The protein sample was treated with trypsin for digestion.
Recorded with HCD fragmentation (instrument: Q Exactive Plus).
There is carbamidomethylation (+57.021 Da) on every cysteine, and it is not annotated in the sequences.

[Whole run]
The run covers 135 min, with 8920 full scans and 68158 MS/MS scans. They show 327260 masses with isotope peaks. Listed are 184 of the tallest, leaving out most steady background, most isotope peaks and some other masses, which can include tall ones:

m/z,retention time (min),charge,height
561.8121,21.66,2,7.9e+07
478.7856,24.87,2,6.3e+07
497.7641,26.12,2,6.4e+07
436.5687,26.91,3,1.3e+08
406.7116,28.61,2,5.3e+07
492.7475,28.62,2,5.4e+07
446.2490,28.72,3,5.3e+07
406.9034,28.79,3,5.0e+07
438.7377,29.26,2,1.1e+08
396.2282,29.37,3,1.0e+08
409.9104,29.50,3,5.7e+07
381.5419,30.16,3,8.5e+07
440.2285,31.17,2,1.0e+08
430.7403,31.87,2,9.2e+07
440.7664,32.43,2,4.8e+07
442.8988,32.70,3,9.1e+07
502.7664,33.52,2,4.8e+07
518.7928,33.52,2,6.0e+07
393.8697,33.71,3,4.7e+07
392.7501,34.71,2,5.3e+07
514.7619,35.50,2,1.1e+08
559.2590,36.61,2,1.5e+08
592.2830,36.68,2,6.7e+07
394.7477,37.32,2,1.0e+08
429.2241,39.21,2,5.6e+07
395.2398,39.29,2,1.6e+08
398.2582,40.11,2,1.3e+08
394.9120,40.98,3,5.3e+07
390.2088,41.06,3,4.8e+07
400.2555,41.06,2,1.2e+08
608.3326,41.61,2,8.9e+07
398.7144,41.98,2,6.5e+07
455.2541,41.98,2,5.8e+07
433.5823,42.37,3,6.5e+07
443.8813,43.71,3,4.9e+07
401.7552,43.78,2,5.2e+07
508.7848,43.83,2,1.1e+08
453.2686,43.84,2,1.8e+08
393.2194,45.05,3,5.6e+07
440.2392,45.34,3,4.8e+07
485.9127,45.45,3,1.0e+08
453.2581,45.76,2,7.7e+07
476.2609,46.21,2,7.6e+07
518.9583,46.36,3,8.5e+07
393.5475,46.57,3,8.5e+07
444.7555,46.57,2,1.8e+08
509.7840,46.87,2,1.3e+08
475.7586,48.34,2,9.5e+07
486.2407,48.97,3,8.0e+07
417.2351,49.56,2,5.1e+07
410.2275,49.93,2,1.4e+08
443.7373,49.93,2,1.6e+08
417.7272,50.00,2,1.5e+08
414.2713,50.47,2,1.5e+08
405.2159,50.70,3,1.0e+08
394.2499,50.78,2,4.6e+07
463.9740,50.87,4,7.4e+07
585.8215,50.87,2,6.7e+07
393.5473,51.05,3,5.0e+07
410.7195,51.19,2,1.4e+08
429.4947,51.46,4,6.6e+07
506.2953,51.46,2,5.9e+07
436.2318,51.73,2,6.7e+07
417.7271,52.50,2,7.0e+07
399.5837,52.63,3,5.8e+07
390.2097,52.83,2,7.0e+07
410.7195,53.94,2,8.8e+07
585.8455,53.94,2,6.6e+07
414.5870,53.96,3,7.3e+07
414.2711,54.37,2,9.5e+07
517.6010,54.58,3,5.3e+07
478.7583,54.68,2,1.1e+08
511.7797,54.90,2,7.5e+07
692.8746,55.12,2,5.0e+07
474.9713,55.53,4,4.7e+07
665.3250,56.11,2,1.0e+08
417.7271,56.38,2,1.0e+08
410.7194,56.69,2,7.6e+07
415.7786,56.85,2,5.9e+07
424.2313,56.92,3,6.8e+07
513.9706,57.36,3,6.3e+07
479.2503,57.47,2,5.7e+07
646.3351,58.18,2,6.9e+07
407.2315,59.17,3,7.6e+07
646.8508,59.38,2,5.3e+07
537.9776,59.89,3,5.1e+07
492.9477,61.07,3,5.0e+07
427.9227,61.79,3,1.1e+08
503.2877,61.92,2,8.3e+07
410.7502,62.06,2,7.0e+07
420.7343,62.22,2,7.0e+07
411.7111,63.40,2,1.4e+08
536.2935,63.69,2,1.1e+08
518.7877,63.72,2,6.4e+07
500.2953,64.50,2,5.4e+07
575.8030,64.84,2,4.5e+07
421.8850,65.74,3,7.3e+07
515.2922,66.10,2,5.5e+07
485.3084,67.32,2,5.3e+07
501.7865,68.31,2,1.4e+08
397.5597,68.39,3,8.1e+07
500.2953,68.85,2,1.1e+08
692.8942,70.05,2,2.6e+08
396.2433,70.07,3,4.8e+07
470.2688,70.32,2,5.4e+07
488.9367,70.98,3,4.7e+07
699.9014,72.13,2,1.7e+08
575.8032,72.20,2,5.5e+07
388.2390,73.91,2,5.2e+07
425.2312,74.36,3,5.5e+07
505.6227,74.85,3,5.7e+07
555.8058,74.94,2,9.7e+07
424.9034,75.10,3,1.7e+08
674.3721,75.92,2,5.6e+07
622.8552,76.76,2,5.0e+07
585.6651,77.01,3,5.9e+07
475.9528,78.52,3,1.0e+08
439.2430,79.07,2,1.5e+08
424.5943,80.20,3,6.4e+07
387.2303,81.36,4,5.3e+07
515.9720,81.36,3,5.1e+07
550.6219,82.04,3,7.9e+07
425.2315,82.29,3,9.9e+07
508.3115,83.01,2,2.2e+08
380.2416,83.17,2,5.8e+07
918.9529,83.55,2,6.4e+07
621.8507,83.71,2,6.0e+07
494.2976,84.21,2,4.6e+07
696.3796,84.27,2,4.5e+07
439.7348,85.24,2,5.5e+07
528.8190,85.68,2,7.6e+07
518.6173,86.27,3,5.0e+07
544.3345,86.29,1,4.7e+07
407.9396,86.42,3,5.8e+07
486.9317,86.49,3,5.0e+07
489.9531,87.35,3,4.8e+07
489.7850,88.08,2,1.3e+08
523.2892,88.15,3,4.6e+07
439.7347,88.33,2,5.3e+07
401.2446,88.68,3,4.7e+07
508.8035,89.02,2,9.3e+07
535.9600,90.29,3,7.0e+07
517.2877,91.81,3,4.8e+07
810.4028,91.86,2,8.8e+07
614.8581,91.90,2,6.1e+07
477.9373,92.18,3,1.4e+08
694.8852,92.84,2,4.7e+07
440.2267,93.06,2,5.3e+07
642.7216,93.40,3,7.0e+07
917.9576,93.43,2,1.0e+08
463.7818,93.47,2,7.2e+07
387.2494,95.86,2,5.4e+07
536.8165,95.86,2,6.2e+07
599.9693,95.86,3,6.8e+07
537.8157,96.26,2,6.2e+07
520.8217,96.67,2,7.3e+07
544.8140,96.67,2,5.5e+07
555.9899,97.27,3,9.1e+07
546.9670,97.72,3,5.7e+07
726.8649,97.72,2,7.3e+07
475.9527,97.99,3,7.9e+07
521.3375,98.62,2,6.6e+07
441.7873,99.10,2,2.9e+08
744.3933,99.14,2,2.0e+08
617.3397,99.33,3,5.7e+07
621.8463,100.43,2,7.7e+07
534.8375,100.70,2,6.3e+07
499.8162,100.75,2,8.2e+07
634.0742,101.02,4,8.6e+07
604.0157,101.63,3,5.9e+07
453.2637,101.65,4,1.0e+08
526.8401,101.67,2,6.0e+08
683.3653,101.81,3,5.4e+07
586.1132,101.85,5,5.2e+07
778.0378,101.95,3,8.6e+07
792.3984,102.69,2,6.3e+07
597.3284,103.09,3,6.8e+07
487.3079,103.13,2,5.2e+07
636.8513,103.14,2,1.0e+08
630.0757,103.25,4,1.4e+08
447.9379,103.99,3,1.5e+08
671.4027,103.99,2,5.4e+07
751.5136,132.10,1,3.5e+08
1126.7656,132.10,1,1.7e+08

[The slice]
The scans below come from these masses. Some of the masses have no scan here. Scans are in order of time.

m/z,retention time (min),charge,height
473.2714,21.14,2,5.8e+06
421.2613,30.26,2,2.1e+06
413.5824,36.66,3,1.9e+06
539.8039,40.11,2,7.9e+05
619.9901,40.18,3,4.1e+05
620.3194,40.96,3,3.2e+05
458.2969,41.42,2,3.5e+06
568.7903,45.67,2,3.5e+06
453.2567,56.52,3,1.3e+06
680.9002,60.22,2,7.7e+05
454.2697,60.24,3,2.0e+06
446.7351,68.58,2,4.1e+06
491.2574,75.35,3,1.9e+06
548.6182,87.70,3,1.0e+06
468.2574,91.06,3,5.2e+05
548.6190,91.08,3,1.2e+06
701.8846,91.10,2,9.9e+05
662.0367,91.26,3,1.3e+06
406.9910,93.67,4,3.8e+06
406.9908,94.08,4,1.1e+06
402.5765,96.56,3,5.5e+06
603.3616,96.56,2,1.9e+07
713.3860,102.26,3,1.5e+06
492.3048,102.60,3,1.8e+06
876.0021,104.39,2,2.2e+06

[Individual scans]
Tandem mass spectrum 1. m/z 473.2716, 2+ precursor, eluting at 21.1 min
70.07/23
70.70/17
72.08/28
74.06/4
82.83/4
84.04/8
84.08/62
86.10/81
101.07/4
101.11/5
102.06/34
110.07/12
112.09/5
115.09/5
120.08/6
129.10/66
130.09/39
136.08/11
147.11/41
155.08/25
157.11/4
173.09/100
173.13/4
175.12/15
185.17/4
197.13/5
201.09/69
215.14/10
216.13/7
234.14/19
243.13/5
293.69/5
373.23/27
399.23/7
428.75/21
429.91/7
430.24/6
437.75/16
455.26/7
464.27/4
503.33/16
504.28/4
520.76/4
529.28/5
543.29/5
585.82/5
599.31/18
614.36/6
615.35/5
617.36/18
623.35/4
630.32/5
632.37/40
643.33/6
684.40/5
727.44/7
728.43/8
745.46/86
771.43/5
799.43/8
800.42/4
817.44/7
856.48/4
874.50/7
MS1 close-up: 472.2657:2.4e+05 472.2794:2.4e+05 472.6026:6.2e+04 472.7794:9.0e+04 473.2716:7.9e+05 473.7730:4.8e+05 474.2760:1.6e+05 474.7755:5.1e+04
Peaks accounted for:
* 84.04 = Imm-E-18
* 84.08 = Imm-K-17
* 86.10 = Imm-L/I
* 101.11 = Imm-K
* 102.06 = Imm-E
* 112.09 = Imm-R-17
* 129.10 = y1-18
* 130.09 = y1-17
* 147.11 = y1
* 173.09 = a2
* 201.09 = b2
* 215.14 = internal-EL-28
* 216.13 = y2-18
* 234.14 = y2
* 243.13 = internal-EL
* 373.23 = y6^2
* 399.23 = internal-LER
* 428.75 = y7-18^2
* 437.75 = y7^2
* 464.27 = precursor-18^2
* 503.33 = y4
* 599.31 = b5
* 614.36 = y5-18
* 615.35 = y5-17
* 632.37 = y5
* 727.44 = y6-18
* 728.43 = y6-17
* 745.46 = y6
* 799.43 = b7
* 856.48 = y7-18
* 874.50 = y7
Ranked matches:
#1 AELERISK | 0.99

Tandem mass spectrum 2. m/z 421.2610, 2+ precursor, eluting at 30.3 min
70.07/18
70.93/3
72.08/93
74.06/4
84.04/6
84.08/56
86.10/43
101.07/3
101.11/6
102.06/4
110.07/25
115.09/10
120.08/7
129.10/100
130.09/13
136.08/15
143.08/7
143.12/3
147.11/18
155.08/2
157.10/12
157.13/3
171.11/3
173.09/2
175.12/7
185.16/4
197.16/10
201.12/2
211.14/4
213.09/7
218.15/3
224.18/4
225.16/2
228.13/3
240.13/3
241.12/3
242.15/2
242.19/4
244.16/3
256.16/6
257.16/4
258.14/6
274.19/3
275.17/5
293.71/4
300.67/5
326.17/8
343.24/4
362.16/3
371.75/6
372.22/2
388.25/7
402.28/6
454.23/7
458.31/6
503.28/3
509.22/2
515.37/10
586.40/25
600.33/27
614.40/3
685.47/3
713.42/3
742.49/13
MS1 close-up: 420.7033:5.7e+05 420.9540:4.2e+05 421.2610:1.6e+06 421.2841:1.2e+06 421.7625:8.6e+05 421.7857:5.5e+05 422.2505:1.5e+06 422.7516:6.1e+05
Peaks accounted for:
* 70.07 = Imm-P
* 84.04 = Imm-Q-17
* 84.08 = Imm-K-17
* 86.10 = Imm-L/I
* 101.07 = Imm-Q
* 101.11 = a1
* 129.10 = y1-18
* 130.09 = y1-17
* 147.11 = y1
* 224.18 = b2-18
* 225.16 = b2-17
* 242.19 = b2
* 257.16 = y2-18
* 258.14 = y2-17
* 275.17 = y2
* 300.67 = y5^2
* 326.17 = internal-LPD
* 388.25 = y3
* 454.23 = internal-PDLQ
* 503.28 = y4
* 600.33 = y5
* 713.42 = y6
Ranked matches:
#1 KLPDLQK | 0.95

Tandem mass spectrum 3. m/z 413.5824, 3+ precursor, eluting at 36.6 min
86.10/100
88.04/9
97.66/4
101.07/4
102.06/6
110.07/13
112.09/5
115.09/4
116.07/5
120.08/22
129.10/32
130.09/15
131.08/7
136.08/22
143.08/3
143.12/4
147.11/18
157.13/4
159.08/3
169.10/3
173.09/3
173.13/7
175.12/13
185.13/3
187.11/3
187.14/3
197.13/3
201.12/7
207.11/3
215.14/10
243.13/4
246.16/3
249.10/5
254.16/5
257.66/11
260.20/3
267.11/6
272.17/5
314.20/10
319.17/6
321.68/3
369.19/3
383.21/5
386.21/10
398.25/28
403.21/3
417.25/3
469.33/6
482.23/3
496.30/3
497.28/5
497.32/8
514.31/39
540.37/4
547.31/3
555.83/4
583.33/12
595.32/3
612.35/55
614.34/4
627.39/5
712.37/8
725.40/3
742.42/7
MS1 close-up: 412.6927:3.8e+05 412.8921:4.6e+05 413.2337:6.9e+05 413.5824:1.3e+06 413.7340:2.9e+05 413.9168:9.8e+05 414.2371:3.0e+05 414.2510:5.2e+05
Peaks accounted for:
* 86.10 = Imm-L/I
* 88.04 = Imm-D
* 101.07 = Imm-Q
* 112.09 = Imm-R-17
* 129.10 = y1-18
* 130.09 = y1-17
* 131.08 = y3^2
* 147.11 = y1
* 187.11 = y2-17
* 254.16 = internal-PR
* 257.66 = y5^2
* 314.20 = y6^2
* 417.25 = y4
* 497.28 = y5-17
* 514.31 = y5
* 595.32 = b5-17
* 612.35 = b5
* 627.39 = y6
Ranked matches:
#1 RDQLVLPRGGK | 0.99

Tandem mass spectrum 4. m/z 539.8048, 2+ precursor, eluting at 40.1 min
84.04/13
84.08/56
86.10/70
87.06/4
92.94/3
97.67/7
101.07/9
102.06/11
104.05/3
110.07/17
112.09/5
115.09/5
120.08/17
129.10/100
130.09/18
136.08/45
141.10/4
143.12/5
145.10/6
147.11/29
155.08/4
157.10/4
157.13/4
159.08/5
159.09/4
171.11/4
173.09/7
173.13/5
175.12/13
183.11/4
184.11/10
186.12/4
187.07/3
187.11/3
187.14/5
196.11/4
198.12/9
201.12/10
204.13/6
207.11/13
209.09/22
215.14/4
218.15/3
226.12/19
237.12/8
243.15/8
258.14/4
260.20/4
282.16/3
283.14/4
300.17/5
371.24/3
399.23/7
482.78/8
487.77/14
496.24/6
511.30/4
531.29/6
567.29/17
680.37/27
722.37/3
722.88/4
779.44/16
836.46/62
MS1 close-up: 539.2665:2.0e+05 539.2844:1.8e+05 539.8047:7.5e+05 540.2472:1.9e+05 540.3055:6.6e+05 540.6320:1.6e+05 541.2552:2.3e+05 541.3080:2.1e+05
Peaks accounted for:
* 84.08 = Imm-K-17
* 86.10 = Imm-L/I
* 87.06 = a1
* 112.09 = Imm-R-17
* 120.08 = Imm-F
* 175.12 = y1
* 226.12 = b2-17
* 243.15 = b2
* 282.16 = b3-18
* 283.14 = b3-17
* 300.17 = b3
* 371.24 = a4
* 399.23 = b4
* 482.78 = y9^2
* 496.24 = y4
* 531.29 = precursor-17^2
* 567.29 = y5
* 680.37 = y6
* 779.44 = y7
* 836.46 = y8
Ranked matches:
#1 NKGVIASFSR | 0.99

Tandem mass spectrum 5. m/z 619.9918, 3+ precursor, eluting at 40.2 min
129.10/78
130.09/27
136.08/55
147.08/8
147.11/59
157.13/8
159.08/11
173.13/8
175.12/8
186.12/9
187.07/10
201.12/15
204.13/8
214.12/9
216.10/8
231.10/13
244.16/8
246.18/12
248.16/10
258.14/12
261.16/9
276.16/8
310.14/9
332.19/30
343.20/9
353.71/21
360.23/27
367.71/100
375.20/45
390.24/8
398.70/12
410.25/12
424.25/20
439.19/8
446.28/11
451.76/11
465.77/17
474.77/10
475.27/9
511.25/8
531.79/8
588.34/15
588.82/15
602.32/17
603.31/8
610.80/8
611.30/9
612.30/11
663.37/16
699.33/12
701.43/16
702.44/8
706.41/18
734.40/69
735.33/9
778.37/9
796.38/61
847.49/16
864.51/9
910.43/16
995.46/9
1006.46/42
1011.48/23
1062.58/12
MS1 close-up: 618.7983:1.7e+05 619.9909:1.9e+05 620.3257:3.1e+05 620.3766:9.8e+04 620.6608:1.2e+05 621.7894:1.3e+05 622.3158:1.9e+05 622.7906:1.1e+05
Peaks accounted for:
* 129.10 = y1-18
* 130.09 = y1-17
* 136.08 = Imm-Y
* 147.08 = y2-17^2
* 147.11 = y1
* 216.10 = internal-TN
* 332.19 = b6^2
* 367.71 = b7^2
* 398.70 = y7^2
* 424.25 = b8^2
* 465.77 = b9-18^2
* 474.77 = b9^2
* 511.25 = y4
* 531.79 = b10^2
* 612.30 = y5
* 663.37 = b6
* 699.33 = y6
* 706.41 = a7
* 734.40 = b7
* 778.37 = y7-18
* 796.38 = y7
* 847.49 = b8
* 910.43 = y8
* 1011.48 = y9
* 1062.58 = b10
Ranked matches:
#1 HARALNAITNPSTNSYK | 0.99

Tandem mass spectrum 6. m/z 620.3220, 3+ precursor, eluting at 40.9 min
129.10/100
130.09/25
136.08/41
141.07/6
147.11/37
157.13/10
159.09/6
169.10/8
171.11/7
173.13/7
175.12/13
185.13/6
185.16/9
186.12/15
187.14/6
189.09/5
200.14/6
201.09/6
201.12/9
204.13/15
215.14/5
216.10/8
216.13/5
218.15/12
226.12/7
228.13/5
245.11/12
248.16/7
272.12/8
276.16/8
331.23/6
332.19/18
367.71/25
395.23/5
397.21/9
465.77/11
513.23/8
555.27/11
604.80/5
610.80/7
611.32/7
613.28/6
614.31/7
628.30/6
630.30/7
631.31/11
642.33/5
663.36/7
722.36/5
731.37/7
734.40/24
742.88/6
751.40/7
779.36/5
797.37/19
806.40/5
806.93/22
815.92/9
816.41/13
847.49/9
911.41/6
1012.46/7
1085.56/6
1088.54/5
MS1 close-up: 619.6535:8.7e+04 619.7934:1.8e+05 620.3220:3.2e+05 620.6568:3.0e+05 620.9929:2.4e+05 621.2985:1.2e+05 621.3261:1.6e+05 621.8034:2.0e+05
Relative to scan 5, this peptide measures about 0.99 Da heavier. Shared peaks include scan 5's b6^2, b7, b7^2, b8 and y1. Moved by the same mass: that scan's y5 to 613.28, y7 to 797.37, y8 to 911.41, y9 to 1012.46.
Peaks accounted for:
* 129.10 = y1-18
* 130.09 = y1-17
* 136.08 = Imm-Y
* 147.11 = y1
* 332.19 = b6^2
* 367.71 = b7^2
* 397.21 = y3
* 465.77 = b9-18^2
* 613.28 = y5
* 614.31 = precursor-18^3
* 734.40 = b7
* 779.36 = y7-18
* 797.37 = y7
* 847.49 = b8
* 911.41 = y8
* 1012.46 = y9
Ranked matches:
#1 HARALNAITNPSTN[+0.9840]SYK | 0.85
#2 anything else | 0.15

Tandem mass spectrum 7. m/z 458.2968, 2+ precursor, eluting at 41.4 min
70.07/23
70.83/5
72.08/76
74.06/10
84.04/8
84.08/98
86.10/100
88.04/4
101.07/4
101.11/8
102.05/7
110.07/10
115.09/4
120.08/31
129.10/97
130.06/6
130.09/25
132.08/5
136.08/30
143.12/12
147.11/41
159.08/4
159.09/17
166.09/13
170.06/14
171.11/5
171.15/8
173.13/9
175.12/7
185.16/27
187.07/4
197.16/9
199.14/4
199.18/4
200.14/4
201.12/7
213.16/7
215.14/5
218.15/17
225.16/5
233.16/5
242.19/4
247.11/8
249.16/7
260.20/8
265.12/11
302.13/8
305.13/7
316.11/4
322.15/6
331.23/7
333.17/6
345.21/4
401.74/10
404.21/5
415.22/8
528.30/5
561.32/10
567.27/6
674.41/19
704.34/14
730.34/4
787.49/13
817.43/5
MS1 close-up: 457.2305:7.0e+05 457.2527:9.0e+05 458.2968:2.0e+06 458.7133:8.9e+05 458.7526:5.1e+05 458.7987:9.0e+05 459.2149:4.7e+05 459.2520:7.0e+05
Peaks accounted for:
* 74.06 = Imm-T
* 84.04 = Imm-E-18
* 84.08 = Imm-K-17
* 86.10 = Imm-L/I
* 101.11 = a1
* 102.05 = Imm-E
* 129.10 = y1-18
* 130.09 = y1-17
* 147.11 = y1
* 225.16 = b2-17
* 242.19 = b2
* 260.20 = y2
* 302.13 = internal-TEA
* 331.23 = y3
* 415.22 = internal-ITEA
* 561.32 = y5
* 674.41 = y6
* 787.49 = y7
Ranked matches:
#1 KLITEALK | 0.99

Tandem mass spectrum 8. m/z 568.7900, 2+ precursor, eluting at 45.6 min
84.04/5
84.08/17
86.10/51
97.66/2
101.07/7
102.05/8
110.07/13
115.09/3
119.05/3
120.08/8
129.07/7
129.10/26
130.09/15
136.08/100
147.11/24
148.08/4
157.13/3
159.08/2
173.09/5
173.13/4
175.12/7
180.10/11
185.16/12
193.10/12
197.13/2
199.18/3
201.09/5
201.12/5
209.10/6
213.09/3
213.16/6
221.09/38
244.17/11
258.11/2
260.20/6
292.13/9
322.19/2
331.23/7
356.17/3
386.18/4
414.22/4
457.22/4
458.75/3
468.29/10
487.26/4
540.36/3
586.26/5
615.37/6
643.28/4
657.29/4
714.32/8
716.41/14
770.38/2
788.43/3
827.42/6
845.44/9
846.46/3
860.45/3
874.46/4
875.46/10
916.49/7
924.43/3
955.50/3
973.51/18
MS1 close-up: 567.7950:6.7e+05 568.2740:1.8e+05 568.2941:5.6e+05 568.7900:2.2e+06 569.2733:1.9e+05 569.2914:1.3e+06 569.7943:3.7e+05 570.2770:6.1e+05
Peaks accounted for:
* 84.04 = Imm-E-18
* 84.08 = Imm-K-17
* 86.10 = Imm-L/I
* 101.07 = internal-GA-28
* 102.05 = Imm-E
* 110.07 = Imm-H
* 120.08 = Imm-F
* 129.07 = internal-GA
* 129.10 = y1-18
* 130.09 = y1-17
* 136.08 = Imm-Y
* 147.11 = y1
* 173.09 = internal-AE-28
* 193.10 = a2
* 201.09 = internal-AE
* 209.10 = internal-HA
* 221.09 = b2
* 258.11 = internal-GAE
* 260.20 = y2
* 292.13 = b3
* 322.19 = internal-HAL
* 331.23 = y3
* 356.17 = internal-FHA
* 386.18 = internal-TFH
* 414.22 = y7-18^2
* 457.22 = internal-TFHA
* 458.75 = y8^2
* 468.29 = y4
* 487.26 = y9^2
* 716.41 = y6
* 845.44 = y7
* 916.49 = y8
* 955.50 = y9-18
* 973.51 = y9
Ranked matches:
#1 YGAETFHALK | 0.99

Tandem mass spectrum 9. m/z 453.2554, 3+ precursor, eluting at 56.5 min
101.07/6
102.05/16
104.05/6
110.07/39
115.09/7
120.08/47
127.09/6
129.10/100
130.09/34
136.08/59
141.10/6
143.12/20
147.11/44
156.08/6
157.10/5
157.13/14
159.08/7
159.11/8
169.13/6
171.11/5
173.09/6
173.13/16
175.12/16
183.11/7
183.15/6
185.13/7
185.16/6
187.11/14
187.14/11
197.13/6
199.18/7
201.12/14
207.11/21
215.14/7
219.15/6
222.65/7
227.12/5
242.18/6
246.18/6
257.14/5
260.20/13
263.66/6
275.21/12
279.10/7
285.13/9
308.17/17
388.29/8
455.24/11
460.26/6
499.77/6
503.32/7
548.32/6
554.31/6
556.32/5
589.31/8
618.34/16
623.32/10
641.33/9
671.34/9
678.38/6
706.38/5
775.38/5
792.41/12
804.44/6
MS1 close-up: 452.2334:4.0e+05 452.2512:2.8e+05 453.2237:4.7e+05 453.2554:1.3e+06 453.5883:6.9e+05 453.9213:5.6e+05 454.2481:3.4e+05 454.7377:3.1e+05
Peaks accounted for:
* 110.07 = Imm-H
* 120.08 = Imm-F
* 129.10 = y1-18
* 130.09 = y1-17
* 143.12 = a2
* 147.11 = y1
* 171.11 = b2
* 275.21 = y2
* 308.17 = b3
* 388.29 = y3
* 455.24 = b4
* 503.32 = y4
* 554.31 = b5
* 618.34 = y5
* 623.32 = b6-18
* 641.33 = b6
* 804.44 = y7
Ranked matches:
#1 AVHFVSVDDIKK | 0.99

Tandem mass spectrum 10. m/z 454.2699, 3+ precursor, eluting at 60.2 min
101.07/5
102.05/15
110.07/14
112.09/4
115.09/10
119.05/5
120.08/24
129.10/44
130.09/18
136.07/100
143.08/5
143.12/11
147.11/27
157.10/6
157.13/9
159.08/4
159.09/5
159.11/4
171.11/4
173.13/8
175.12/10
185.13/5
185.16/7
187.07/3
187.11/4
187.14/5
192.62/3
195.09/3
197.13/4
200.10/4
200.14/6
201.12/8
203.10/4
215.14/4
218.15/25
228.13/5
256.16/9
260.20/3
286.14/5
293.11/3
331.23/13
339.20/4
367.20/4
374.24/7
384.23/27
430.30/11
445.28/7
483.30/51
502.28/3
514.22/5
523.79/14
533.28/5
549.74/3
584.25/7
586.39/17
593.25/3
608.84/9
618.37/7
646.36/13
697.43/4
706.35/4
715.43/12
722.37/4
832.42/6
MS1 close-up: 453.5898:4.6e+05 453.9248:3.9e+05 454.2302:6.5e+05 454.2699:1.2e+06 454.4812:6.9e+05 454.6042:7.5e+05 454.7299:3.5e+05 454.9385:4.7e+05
Peaks accounted for:
* 101.07 = Imm-Q
* 102.05 = Imm-E
* 112.09 = Imm-R-17
* 120.08 = b2-17^2
* 129.10 = y1-18
* 130.09 = y1-17
* 136.07 = Imm-Y
* 147.11 = y1
* 157.10 = internal-GV
* 157.13 = internal-IA-28
* 159.08 = internal-EG-28
* 185.13 = internal-IA
* 187.07 = internal-EG
* 192.62 = b3^2
* 200.14 = y2-18
* 201.12 = y2-17
* 218.15 = y2
* 228.13 = internal-VQ
* 256.16 = internal-GVV
* 286.14 = internal-EGV
* 293.11 = internal-YE
* 331.23 = y3
* 384.23 = b3
* 430.30 = y4
* 483.30 = b4
* 586.39 = y6
* 618.37 = a5
* 646.36 = b5
* 697.43 = y7-18
* 715.43 = y7
* 832.42 = b7
Ranked matches:
#1 RVQVYEGVVIAK | 0.99

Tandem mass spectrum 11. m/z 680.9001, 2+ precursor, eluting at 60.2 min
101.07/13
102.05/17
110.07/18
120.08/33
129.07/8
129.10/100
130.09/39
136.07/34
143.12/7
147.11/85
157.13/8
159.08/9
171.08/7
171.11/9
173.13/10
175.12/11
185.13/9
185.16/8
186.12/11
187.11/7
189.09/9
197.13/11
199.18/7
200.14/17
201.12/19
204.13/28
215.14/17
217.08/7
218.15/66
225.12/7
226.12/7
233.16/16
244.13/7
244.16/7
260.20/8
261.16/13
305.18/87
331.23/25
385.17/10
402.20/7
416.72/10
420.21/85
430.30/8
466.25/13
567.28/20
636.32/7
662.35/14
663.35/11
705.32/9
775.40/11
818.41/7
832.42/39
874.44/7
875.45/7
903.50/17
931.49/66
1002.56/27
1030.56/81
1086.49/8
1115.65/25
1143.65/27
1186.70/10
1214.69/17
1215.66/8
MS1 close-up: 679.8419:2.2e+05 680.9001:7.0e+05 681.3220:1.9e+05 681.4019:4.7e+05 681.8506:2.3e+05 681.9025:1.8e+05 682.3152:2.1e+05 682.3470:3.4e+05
The same neutral mass as scan 10, at another charge and at about the same time. Recurring here: that scan's b7, y1, y2, y3 and y4.
Peaks accounted for:
* 101.07 = Imm-Q
* 102.05 = Imm-E
* 129.10 = y1-18
* 130.09 = y1-17
* 136.07 = Imm-Y
* 147.11 = y1
* 157.13 = internal-IA-28
* 185.13 = internal-IA
* 200.14 = y2-18
* 201.12 = y2-17
* 218.15 = y2
* 331.23 = y3
* 416.72 = b7^2
* 430.30 = y4
* 466.25 = b8^2
* 775.40 = b6
* 832.42 = b7
* 903.50 = a8
* 931.49 = b8
* 1002.56 = a9
* 1030.56 = b9
* 1115.65 = a10
* 1143.65 = b10
* 1214.69 = b11
Ranked matches:
#1 RVQVYEGVVIAK | 0.99

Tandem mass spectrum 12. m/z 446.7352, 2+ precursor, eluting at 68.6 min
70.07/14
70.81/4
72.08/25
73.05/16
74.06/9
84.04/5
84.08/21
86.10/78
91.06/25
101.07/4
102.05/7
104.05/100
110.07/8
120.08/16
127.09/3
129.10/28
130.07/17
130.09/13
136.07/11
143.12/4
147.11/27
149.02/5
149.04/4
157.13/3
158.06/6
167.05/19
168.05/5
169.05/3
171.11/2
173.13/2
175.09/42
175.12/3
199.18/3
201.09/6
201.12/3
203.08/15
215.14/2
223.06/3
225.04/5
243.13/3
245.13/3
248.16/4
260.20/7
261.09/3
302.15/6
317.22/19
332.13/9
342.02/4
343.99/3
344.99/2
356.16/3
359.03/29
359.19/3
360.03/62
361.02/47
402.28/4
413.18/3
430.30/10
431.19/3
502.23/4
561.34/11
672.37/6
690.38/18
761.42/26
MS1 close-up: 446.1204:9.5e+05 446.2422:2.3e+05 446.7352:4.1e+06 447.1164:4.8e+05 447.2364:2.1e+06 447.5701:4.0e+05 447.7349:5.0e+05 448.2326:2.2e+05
Peaks accounted for:
* 84.04 = Imm-E-18
* 84.08 = Imm-K-17
* 86.10 = Imm-L/I
* 102.05 = Imm-E
* 104.05 = Imm-M
* 129.10 = y1-18
* 130.09 = y1-17
* 143.12 = internal-LG-28
* 147.11 = y1
* 171.11 = internal-LG
* 175.09 = a2
* 201.09 = internal-AE
* 203.08 = b2
* 245.13 = internal-ML
* 260.20 = y2
* 261.09 = internal-EM
* 302.15 = internal-MLG
* 317.22 = y3
* 332.13 = b3
* 430.30 = y4
* 431.19 = internal-EMLG
* 561.34 = y5
* 672.37 = y6-18
* 690.38 = y6
* 761.42 = y7
Ranked matches:
#1 MAEMLGLK | 0.99

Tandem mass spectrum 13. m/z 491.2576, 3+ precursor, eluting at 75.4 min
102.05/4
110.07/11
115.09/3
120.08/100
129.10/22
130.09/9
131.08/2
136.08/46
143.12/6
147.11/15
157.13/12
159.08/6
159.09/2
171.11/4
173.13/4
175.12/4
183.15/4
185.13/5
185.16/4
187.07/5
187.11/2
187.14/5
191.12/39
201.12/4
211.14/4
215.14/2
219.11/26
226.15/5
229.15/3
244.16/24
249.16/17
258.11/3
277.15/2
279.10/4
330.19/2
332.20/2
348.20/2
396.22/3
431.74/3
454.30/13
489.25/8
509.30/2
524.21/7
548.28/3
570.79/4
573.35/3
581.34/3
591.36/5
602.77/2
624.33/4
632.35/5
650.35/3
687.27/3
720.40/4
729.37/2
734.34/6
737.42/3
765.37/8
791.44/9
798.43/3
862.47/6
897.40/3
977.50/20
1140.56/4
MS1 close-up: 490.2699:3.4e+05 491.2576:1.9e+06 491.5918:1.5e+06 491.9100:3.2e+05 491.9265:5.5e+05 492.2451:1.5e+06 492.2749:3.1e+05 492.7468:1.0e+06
Peaks accounted for:
* 102.05 = Imm-E
* 110.07 = Imm-H
* 120.08 = Imm-F
* 129.10 = y1-18
* 130.09 = y1-17
* 136.08 = Imm-Y
* 147.11 = y1
* 157.13 = internal-AL-28
* 159.08 = internal-DA-28
* 183.15 = internal-PL-28
* 185.13 = internal-AL
* 187.07 = internal-DA
* 191.12 = a2
* 211.14 = internal-PL
* 219.11 = b2
* 226.15 = y2-18
* 244.16 = y2
* 249.16 = internal-LY-28
* 258.11 = internal-DAA
* 277.15 = internal-LY
* 279.10 = internal-YD
* 332.20 = b3
* 348.20 = internal-HPL
* 396.22 = y7^2
* 431.74 = y8^2
* 454.30 = y4
* 489.25 = y9^2
* 570.79 = y10^2
* 591.36 = y5
* 720.40 = y6
* 734.34 = b7-18
* 791.44 = y7
* 862.47 = y8
* 977.50 = y9
* 1140.56 = y10
Ranked matches:
#1 FALYDAAEHPLPK | 0.99

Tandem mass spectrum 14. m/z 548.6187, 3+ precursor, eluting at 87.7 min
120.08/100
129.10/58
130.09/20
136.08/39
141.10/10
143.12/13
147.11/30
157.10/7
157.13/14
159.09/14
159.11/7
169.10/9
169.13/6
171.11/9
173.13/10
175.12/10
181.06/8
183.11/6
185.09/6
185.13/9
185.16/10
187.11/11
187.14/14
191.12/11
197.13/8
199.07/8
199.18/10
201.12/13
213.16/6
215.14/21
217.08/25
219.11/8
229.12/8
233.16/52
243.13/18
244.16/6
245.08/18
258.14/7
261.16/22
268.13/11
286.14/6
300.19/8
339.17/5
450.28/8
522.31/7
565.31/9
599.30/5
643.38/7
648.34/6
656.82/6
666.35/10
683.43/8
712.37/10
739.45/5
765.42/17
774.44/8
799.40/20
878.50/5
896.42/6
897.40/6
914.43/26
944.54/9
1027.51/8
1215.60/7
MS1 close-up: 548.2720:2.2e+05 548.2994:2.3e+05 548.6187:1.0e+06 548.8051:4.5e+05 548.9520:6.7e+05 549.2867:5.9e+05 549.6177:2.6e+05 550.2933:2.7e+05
Peaks accounted for:
* 120.08 = Imm-F
* 129.10 = y1-18
* 130.09 = y1-17
* 147.11 = y1
* 233.16 = a2
* 261.16 = b2
* 268.13 = internal-PST-18
* 286.14 = internal-PST
* 450.28 = y3
* 565.31 = y4
* 599.30 = y10-18^2
* 656.82 = y11^2
* 712.37 = y5
* 799.40 = y6
* 896.42 = y7-18
* 897.40 = y7-17
* 914.43 = y7
* 1027.51 = y8
* 1215.60 = y10
Ranked matches:
#1 FIAPSTIN[+0.9840]SFDRFK | 0.99

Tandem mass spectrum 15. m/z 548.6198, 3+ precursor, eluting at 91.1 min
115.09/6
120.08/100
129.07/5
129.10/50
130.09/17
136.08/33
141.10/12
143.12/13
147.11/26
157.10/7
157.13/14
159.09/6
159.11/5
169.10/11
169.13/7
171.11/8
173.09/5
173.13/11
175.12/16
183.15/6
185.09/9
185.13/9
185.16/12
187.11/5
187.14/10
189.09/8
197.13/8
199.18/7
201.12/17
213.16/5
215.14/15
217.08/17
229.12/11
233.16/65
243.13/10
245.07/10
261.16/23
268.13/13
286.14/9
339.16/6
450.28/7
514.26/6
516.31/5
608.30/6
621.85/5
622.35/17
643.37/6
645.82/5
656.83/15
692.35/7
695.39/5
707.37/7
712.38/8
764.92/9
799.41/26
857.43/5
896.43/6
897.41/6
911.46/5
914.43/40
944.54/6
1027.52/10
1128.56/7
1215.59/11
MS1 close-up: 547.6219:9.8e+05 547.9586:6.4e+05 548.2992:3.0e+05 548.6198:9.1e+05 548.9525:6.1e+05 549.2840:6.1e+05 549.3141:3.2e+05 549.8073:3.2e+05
The same precursor as scan 14, but 3 min later. Shared peaks include that scan's y1, y3, y5, y6, y7, y8, y10 and y11^2.
Peaks accounted for:
* 120.08 = Imm-F
* 129.10 = y1-18
* 130.09 = y1-17
* 141.10 = internal-AP-28
* 147.11 = y1
* 157.10 = internal-PS-28
* 157.13 = internal-IA-28
* 169.10 = internal-AP
* 185.09 = internal-PS
* 185.13 = internal-IA
* 187.14 = internal-TI-28
* 189.09 = internal-ST
* 197.13 = internal-TI-18
* 201.12 = internal-IN[+0.9840]-28
* 215.14 = internal-TI
* 229.12 = internal-IN[+0.9840]
* 233.16 = a2
* 261.16 = b2
* 268.13 = internal-PST-18
* 286.14 = internal-PST
* 450.28 = y3
* 608.30 = y10^2
* 656.83 = y11^2
* 692.35 = y12^2
* 712.38 = y5
* 799.41 = y6
* 896.43 = y7-18
* 897.41 = y7-17
* 914.43 = y7
* 1027.52 = y8
* 1128.56 = y9
* 1215.59 = y10
Ranked matches:
#1 FIAPSTIN[+0.9840]SFDRFK | 0.99

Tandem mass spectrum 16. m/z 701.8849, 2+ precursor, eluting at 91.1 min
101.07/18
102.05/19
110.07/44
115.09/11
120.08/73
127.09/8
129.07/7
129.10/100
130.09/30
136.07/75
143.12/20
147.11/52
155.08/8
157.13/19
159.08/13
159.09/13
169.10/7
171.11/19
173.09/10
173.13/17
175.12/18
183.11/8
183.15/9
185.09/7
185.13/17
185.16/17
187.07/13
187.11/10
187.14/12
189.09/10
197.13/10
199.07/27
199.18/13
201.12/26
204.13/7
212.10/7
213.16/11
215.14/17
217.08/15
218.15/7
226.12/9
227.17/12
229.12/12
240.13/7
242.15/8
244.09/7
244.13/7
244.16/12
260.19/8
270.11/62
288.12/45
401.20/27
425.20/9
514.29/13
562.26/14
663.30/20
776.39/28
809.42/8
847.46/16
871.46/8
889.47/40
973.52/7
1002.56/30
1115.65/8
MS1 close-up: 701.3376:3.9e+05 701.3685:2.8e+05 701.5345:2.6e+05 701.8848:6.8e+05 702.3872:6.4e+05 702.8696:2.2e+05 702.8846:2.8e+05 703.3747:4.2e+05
Peaks accounted for:
* 110.07 = Imm-H
* 129.10 = y1-18
* 130.09 = y1-17
* 136.07 = Imm-Y
* 147.11 = y1
* 155.08 = internal-TA-18
* 157.13 = internal-AL-28
* 173.09 = internal-TA
* 185.13 = internal-AL
* 187.14 = internal-IT-28
* 189.09 = a2
* 197.13 = internal-IT-18
* 199.07 = b2-18
* 199.18 = internal-LL-28
* 215.14 = internal-IT
* 217.08 = b2
* 227.17 = internal-LL
* 244.13 = y2-18
* 270.11 = b3-18
* 288.12 = b3
* 401.20 = b4
* 425.20 = y3
* 514.29 = b5
* 562.26 = y4
* 663.30 = y5
* 776.39 = y6
* 871.46 = y7-18
* 889.47 = y7
* 1002.56 = y8
* 1115.65 = y9
Ranked matches:
#1 DTALLIITHYDK | 0.99

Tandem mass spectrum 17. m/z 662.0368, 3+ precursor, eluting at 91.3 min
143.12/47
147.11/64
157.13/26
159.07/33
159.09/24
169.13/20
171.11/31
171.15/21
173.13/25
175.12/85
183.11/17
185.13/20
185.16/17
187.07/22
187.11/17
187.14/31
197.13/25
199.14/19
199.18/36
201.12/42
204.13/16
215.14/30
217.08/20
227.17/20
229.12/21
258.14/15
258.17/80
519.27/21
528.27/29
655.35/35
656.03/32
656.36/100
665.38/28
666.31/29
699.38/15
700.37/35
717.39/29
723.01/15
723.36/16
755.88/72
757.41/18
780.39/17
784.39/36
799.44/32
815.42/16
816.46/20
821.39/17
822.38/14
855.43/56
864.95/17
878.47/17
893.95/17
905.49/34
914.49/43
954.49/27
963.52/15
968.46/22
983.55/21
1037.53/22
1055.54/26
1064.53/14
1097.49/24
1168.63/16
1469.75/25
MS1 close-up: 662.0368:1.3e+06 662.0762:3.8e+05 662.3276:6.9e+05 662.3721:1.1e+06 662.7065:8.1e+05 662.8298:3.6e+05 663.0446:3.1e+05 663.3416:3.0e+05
Peaks accounted for:
* 143.12 = internal-AV-28
* 157.13 = internal-AI-28
* 159.07 = internal-DA-28
* 171.11 = internal-AV
* 171.15 = internal-VV-28
* 173.13 = internal-VT-28
* 175.12 = y1
* 183.11 = internal-VT-18
* 185.13 = internal-AI
* 187.07 = internal-DA
* 187.11 = internal-VS
* 187.14 = internal-TL-28
* 197.13 = internal-TL-18
* 199.14 = internal-VV
* 201.12 = internal-VT
* 215.14 = internal-TL
* 258.17 = y4^2
* 519.27 = b10-18^2
* 528.27 = b10^2
* 655.35 = b6
* 656.03 = precursor-18^3
* 656.36 = precursor-17^3
* 665.38 = y12^2
* 699.38 = y6-18
* 700.37 = y6-17
* 717.39 = y6
* 784.39 = b7
* 799.44 = y7-17
* 815.42 = y15^2
* 816.46 = y7
* 855.43 = b8
* 864.95 = y16^2
* 905.49 = b17^2
* 914.49 = y17^2
* 954.49 = b9
* 1037.53 = b10-18
* 1055.54 = b10
* 1168.63 = b11
* 1469.75 = b14
Ranked matches:
#1 RVVGQDEAVTLVSDAIRR | 0.99

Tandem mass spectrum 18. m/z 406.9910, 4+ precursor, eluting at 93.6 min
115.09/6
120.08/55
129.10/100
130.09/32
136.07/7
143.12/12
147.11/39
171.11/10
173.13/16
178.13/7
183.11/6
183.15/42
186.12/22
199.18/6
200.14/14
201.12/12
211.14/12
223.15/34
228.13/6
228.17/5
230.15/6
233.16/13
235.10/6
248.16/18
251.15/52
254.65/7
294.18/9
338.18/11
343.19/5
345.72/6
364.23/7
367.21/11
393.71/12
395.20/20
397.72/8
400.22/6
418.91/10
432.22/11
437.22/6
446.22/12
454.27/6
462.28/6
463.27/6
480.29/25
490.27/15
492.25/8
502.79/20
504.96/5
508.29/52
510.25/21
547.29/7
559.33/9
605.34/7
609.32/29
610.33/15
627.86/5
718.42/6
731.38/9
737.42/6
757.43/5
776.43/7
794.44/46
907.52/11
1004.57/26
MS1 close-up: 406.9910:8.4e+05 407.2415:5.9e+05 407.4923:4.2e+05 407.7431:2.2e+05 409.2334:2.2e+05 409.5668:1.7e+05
Peaks accounted for:
* 120.08 = Imm-F
* 129.10 = y1-18
* 130.09 = y1-17
* 143.12 = a2
* 147.11 = y1
* 171.11 = b2
* 173.13 = internal-SI-28
* 183.11 = internal-SI-18
* 183.15 = internal-LP-28
* 186.12 = internal-GK
* 201.12 = internal-SI
* 211.14 = internal-LP
* 223.15 = internal-IH-28
* 228.17 = internal-KV
* 230.15 = a3
* 248.16 = y2
* 251.15 = internal-IH
* 254.65 = b5^2
* 338.18 = internal-SIH
* 364.23 = internal-IHL
* 395.20 = internal-GSIH
* 397.72 = y7^2
* 400.22 = internal-GKVD
* 418.91 = y11^3
* 454.27 = y8^2
* 480.29 = a5
* 490.27 = b5-18
* 492.25 = y4-18
* 502.79 = y9^2
* 508.29 = b5
* 510.25 = y4
* 559.33 = y10^2
* 609.32 = y5
* 627.86 = y11^2
* 718.42 = b7
* 737.42 = y6
* 776.43 = y7-18
* 794.44 = y7
* 907.52 = y8
* 1004.57 = y9
Ranked matches:
#1 LGSIHLPIGKVDFTK | 0.99

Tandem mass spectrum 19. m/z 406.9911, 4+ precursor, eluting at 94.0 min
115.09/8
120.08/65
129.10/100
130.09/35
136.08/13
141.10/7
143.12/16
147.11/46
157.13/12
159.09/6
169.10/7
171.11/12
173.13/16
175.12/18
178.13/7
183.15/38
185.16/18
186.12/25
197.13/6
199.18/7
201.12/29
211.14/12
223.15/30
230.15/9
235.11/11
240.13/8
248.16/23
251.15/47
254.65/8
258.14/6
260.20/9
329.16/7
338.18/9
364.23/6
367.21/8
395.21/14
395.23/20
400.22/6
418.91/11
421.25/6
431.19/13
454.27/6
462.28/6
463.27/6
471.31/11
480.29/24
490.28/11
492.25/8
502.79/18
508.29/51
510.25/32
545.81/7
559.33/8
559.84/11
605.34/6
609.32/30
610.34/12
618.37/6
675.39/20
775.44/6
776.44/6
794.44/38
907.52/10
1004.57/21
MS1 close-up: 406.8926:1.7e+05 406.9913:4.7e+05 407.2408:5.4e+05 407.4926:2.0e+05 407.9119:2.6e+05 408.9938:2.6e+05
Same precursor as scan 18 and at about the same time. Shared peaks include scan 18's y5, y7, y8, y8^2, y9, y9^2, y10^2 and y11^3.
Peaks accounted for:
* 120.08 = Imm-F
* 129.10 = y1-18
* 130.09 = y1-17
* 143.12 = a2
* 147.11 = y1
* 171.11 = b2
* 173.13 = internal-SI-28
* 183.15 = internal-LP-28
* 186.12 = internal-GK
* 201.12 = internal-SI
* 211.14 = internal-LP
* 223.15 = internal-IH-28
* 230.15 = a3
* 240.13 = b3-18
* 248.16 = y2
* 251.15 = internal-IH
* 254.65 = b5^2
* 258.14 = b3
* 338.18 = internal-SIH
* 364.23 = internal-IHL
* 395.23 = y3
* 400.22 = internal-GKVD
* 418.91 = y11^3
* 454.27 = y8^2
* 480.29 = a5
* 490.28 = b5-18
* 492.25 = y4-18
* 502.79 = y9^2
* 508.29 = b5
* 510.25 = y4
* 559.33 = y10^2
* 609.32 = y5
* 794.44 = y7
* 907.52 = y8
* 1004.57 = y9
Ranked matches:
#1 LGSIHLPIGKVDFTK | 0.99

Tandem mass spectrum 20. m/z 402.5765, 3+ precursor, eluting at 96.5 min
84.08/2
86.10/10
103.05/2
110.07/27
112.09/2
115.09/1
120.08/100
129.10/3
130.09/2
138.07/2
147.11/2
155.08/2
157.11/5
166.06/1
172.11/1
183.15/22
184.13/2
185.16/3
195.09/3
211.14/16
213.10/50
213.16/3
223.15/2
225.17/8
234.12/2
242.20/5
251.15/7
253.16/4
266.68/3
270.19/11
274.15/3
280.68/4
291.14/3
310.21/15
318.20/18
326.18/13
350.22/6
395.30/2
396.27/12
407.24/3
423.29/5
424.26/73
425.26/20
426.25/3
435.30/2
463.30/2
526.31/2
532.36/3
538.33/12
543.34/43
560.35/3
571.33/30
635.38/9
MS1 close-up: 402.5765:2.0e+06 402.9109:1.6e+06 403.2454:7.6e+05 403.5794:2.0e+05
Peaks accounted for:
* 86.10 = Imm-L/I
* 110.07 = Imm-H
* 112.09 = Imm-R-17
* 120.08 = Imm-F
* 155.08 = internal-PG
* 183.15 = internal-IP-28
* 184.13 = b3^2
* 185.16 = internal-IV-28
* 195.09 = y2-18
* 211.14 = internal-IP
* 213.10 = y2
* 213.16 = internal-IV
* 223.15 = internal-LH-28
* 242.20 = a2
* 251.15 = internal-LH
* 253.16 = b2-17
* 270.19 = b2
* 310.21 = internal-PIV
* 318.20 = y6^2
* 326.18 = y3
* 350.22 = b3-17
* 396.27 = a4
* 407.24 = b4-17
* 423.29 = internal-PIVL
* 424.26 = b4
* 463.30 = internal-IVLH
* 538.33 = y5
* 543.34 = a5
* 560.35 = internal-PIVLH
* 571.33 = b5
* 635.38 = y6
Ranked matches:
#1 RIPGFPIVLHG | 0.99

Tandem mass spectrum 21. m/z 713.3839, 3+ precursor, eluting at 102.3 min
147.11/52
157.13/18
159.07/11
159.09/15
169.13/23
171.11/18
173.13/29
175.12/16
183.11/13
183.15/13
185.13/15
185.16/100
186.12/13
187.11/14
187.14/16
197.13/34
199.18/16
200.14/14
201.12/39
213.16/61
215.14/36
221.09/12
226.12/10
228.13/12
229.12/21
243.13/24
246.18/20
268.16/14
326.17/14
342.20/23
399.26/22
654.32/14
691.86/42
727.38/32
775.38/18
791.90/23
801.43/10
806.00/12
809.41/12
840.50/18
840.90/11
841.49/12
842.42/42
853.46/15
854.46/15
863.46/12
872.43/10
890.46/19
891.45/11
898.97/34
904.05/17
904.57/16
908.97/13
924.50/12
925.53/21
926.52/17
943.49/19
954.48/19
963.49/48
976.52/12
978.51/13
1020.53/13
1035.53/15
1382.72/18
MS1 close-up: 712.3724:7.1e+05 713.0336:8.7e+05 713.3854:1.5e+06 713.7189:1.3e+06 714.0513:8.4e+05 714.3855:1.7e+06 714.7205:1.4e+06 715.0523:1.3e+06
Peaks accounted for:
* 147.11 = y1
* 185.16 = a2
* 187.14 = internal-LT-28
* 197.13 = internal-LT-18
* 213.16 = b2
* 215.14 = internal-LT
* 243.13 = internal-LE
* 246.18 = y2
* 342.20 = b3
* 691.86 = y11^2
* 727.38 = y12^2
* 791.90 = y13^2
* 842.42 = y14^2
* 853.46 = b8
* 854.46 = b8 M+1
* 890.46 = y15-17^2
* 898.97 = y15^2
* 954.48 = y16-18^2
* 963.49 = y16^2
* 1035.53 = y8
* 1382.72 = y11
Ranked matches:
#1 VLELTEAPHIERELMMVK | 0.99

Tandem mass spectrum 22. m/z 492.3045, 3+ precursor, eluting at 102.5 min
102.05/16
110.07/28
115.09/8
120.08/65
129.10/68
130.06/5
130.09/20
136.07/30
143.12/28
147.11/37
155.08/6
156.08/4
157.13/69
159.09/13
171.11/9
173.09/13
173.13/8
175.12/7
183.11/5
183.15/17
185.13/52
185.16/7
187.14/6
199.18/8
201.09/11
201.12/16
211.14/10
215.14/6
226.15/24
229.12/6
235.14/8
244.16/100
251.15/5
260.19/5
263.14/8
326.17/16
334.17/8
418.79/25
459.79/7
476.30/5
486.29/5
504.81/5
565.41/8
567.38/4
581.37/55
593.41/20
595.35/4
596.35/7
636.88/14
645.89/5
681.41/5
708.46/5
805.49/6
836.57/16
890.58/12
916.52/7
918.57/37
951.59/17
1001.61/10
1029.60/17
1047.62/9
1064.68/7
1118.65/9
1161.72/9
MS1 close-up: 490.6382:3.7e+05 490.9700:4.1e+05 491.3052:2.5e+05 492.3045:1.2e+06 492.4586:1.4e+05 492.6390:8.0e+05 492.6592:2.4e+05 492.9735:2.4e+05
Peaks accounted for:
* 102.05 = Imm-E
* 129.10 = y1-18
* 130.09 = y1-17
* 147.11 = y1
* 157.13 = a2
* 173.09 = internal-AE-28
* 183.15 = internal-PL-28
* 185.13 = b2
* 201.09 = internal-AE
* 201.12 = internal-LD-28
* 211.14 = internal-PL
* 226.15 = y2-18
* 229.12 = internal-LD
* 244.16 = y2
* 326.17 = internal-PLD
* 418.79 = y7^2
* 476.30 = y8^2
* 567.38 = y5
* 581.37 = y10^2
* 595.35 = internal-PLDIR
* 636.88 = y11-18^2
* 645.89 = y11^2
* 681.41 = y12^2
* 836.57 = y7
* 951.59 = y8
* 1064.68 = y9
* 1118.65 = b10
* 1161.72 = y10
Ranked matches:
#1 LAEPLDIRPLLPK | 0.99

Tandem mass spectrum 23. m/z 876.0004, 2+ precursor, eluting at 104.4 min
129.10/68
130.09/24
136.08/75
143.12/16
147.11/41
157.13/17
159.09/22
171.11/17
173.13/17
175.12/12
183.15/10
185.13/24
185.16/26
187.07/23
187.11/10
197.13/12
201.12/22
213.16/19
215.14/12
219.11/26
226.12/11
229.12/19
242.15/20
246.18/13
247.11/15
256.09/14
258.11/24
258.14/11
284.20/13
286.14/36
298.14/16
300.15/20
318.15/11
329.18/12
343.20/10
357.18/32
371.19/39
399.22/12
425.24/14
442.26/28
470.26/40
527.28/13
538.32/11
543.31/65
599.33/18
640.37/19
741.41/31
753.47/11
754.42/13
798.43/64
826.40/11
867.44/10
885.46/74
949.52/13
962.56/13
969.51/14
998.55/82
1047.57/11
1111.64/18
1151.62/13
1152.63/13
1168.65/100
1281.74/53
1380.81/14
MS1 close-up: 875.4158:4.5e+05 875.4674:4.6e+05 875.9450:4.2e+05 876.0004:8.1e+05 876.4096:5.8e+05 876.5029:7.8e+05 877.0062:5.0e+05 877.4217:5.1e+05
Peaks accounted for:
* 129.10 = y1-18
* 130.09 = y1-17
* 143.12 = internal-IG-28
* 147.11 = y1
* 157.13 = a2
* 171.11 = internal-IG
* 173.13 = internal-LS-28
* 185.13 = b2
* 185.16 = internal-VI-28
* 187.07 = internal-GE
* 201.12 = internal-LS
* 213.16 = internal-VI
* 229.12 = internal-EV
* 242.15 = b3
* 246.18 = y2
* 258.11 = internal-AGE
* 258.14 = internal-LSG
* 284.20 = internal-IGI
* 286.14 = internal-GEV
* 298.14 = internal-PAE
* 300.15 = internal-AEV
* 343.20 = a4
* 357.18 = internal-AGEV
* 371.19 = b4
* 399.22 = internal-GEVI
* 442.26 = a5
* 470.26 = b5
* 543.31 = y5
* 741.41 = y7
* 798.43 = y8
* 885.46 = y9
* 998.55 = y10
* 1111.64 = y11
* 1151.62 = y12-17
* 1152.63 = y12-17 M+1
* 1168.65 = y12
* 1281.74 = y13
* 1380.81 = y14
Ranked matches:
#1 LAGEVIGILSGPTPAEVK | 0.99

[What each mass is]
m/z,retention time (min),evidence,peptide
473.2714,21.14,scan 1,AELERISK
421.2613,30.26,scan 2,KLPDLQK
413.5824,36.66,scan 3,RDQLVLPRGGK
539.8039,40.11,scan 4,NKGVIASFSR
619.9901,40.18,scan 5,HARALNAITNPSTNSYK
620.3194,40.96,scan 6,HARALNAITNPSTN[+0.9840]SYK
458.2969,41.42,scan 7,KLITEALK
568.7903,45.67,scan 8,YGAETFHALK
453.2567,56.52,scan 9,AVHFVSVDDIKK
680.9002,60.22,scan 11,RVQVYEGVVIAK
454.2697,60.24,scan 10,RVQVYEGVVIAK
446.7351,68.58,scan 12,MAEMLGLK
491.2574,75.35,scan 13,FALYDAAEHPLPK
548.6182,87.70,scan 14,FIAPSTIN[+0.9840]SFDRFK
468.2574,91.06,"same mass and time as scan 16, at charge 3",DTALLIITHYDK
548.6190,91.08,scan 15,FIAPSTIN[+0.9840]SFDRFK
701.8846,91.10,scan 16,DTALLIITHYDK
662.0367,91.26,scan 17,RVVGQDEAVTLVSDAIRR
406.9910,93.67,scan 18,LGSIHLPIGKVDFTK
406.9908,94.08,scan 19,LGSIHLPIGKVDFTK
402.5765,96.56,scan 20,RIPGFPIVLHG
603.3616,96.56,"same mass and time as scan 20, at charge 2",RIPGFPIVLHG
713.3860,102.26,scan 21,VLELTEAPHIERELMMVK
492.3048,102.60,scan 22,LAEPLDIRPLLPK
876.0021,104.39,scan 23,LAGEVIGILSGPTPAEVK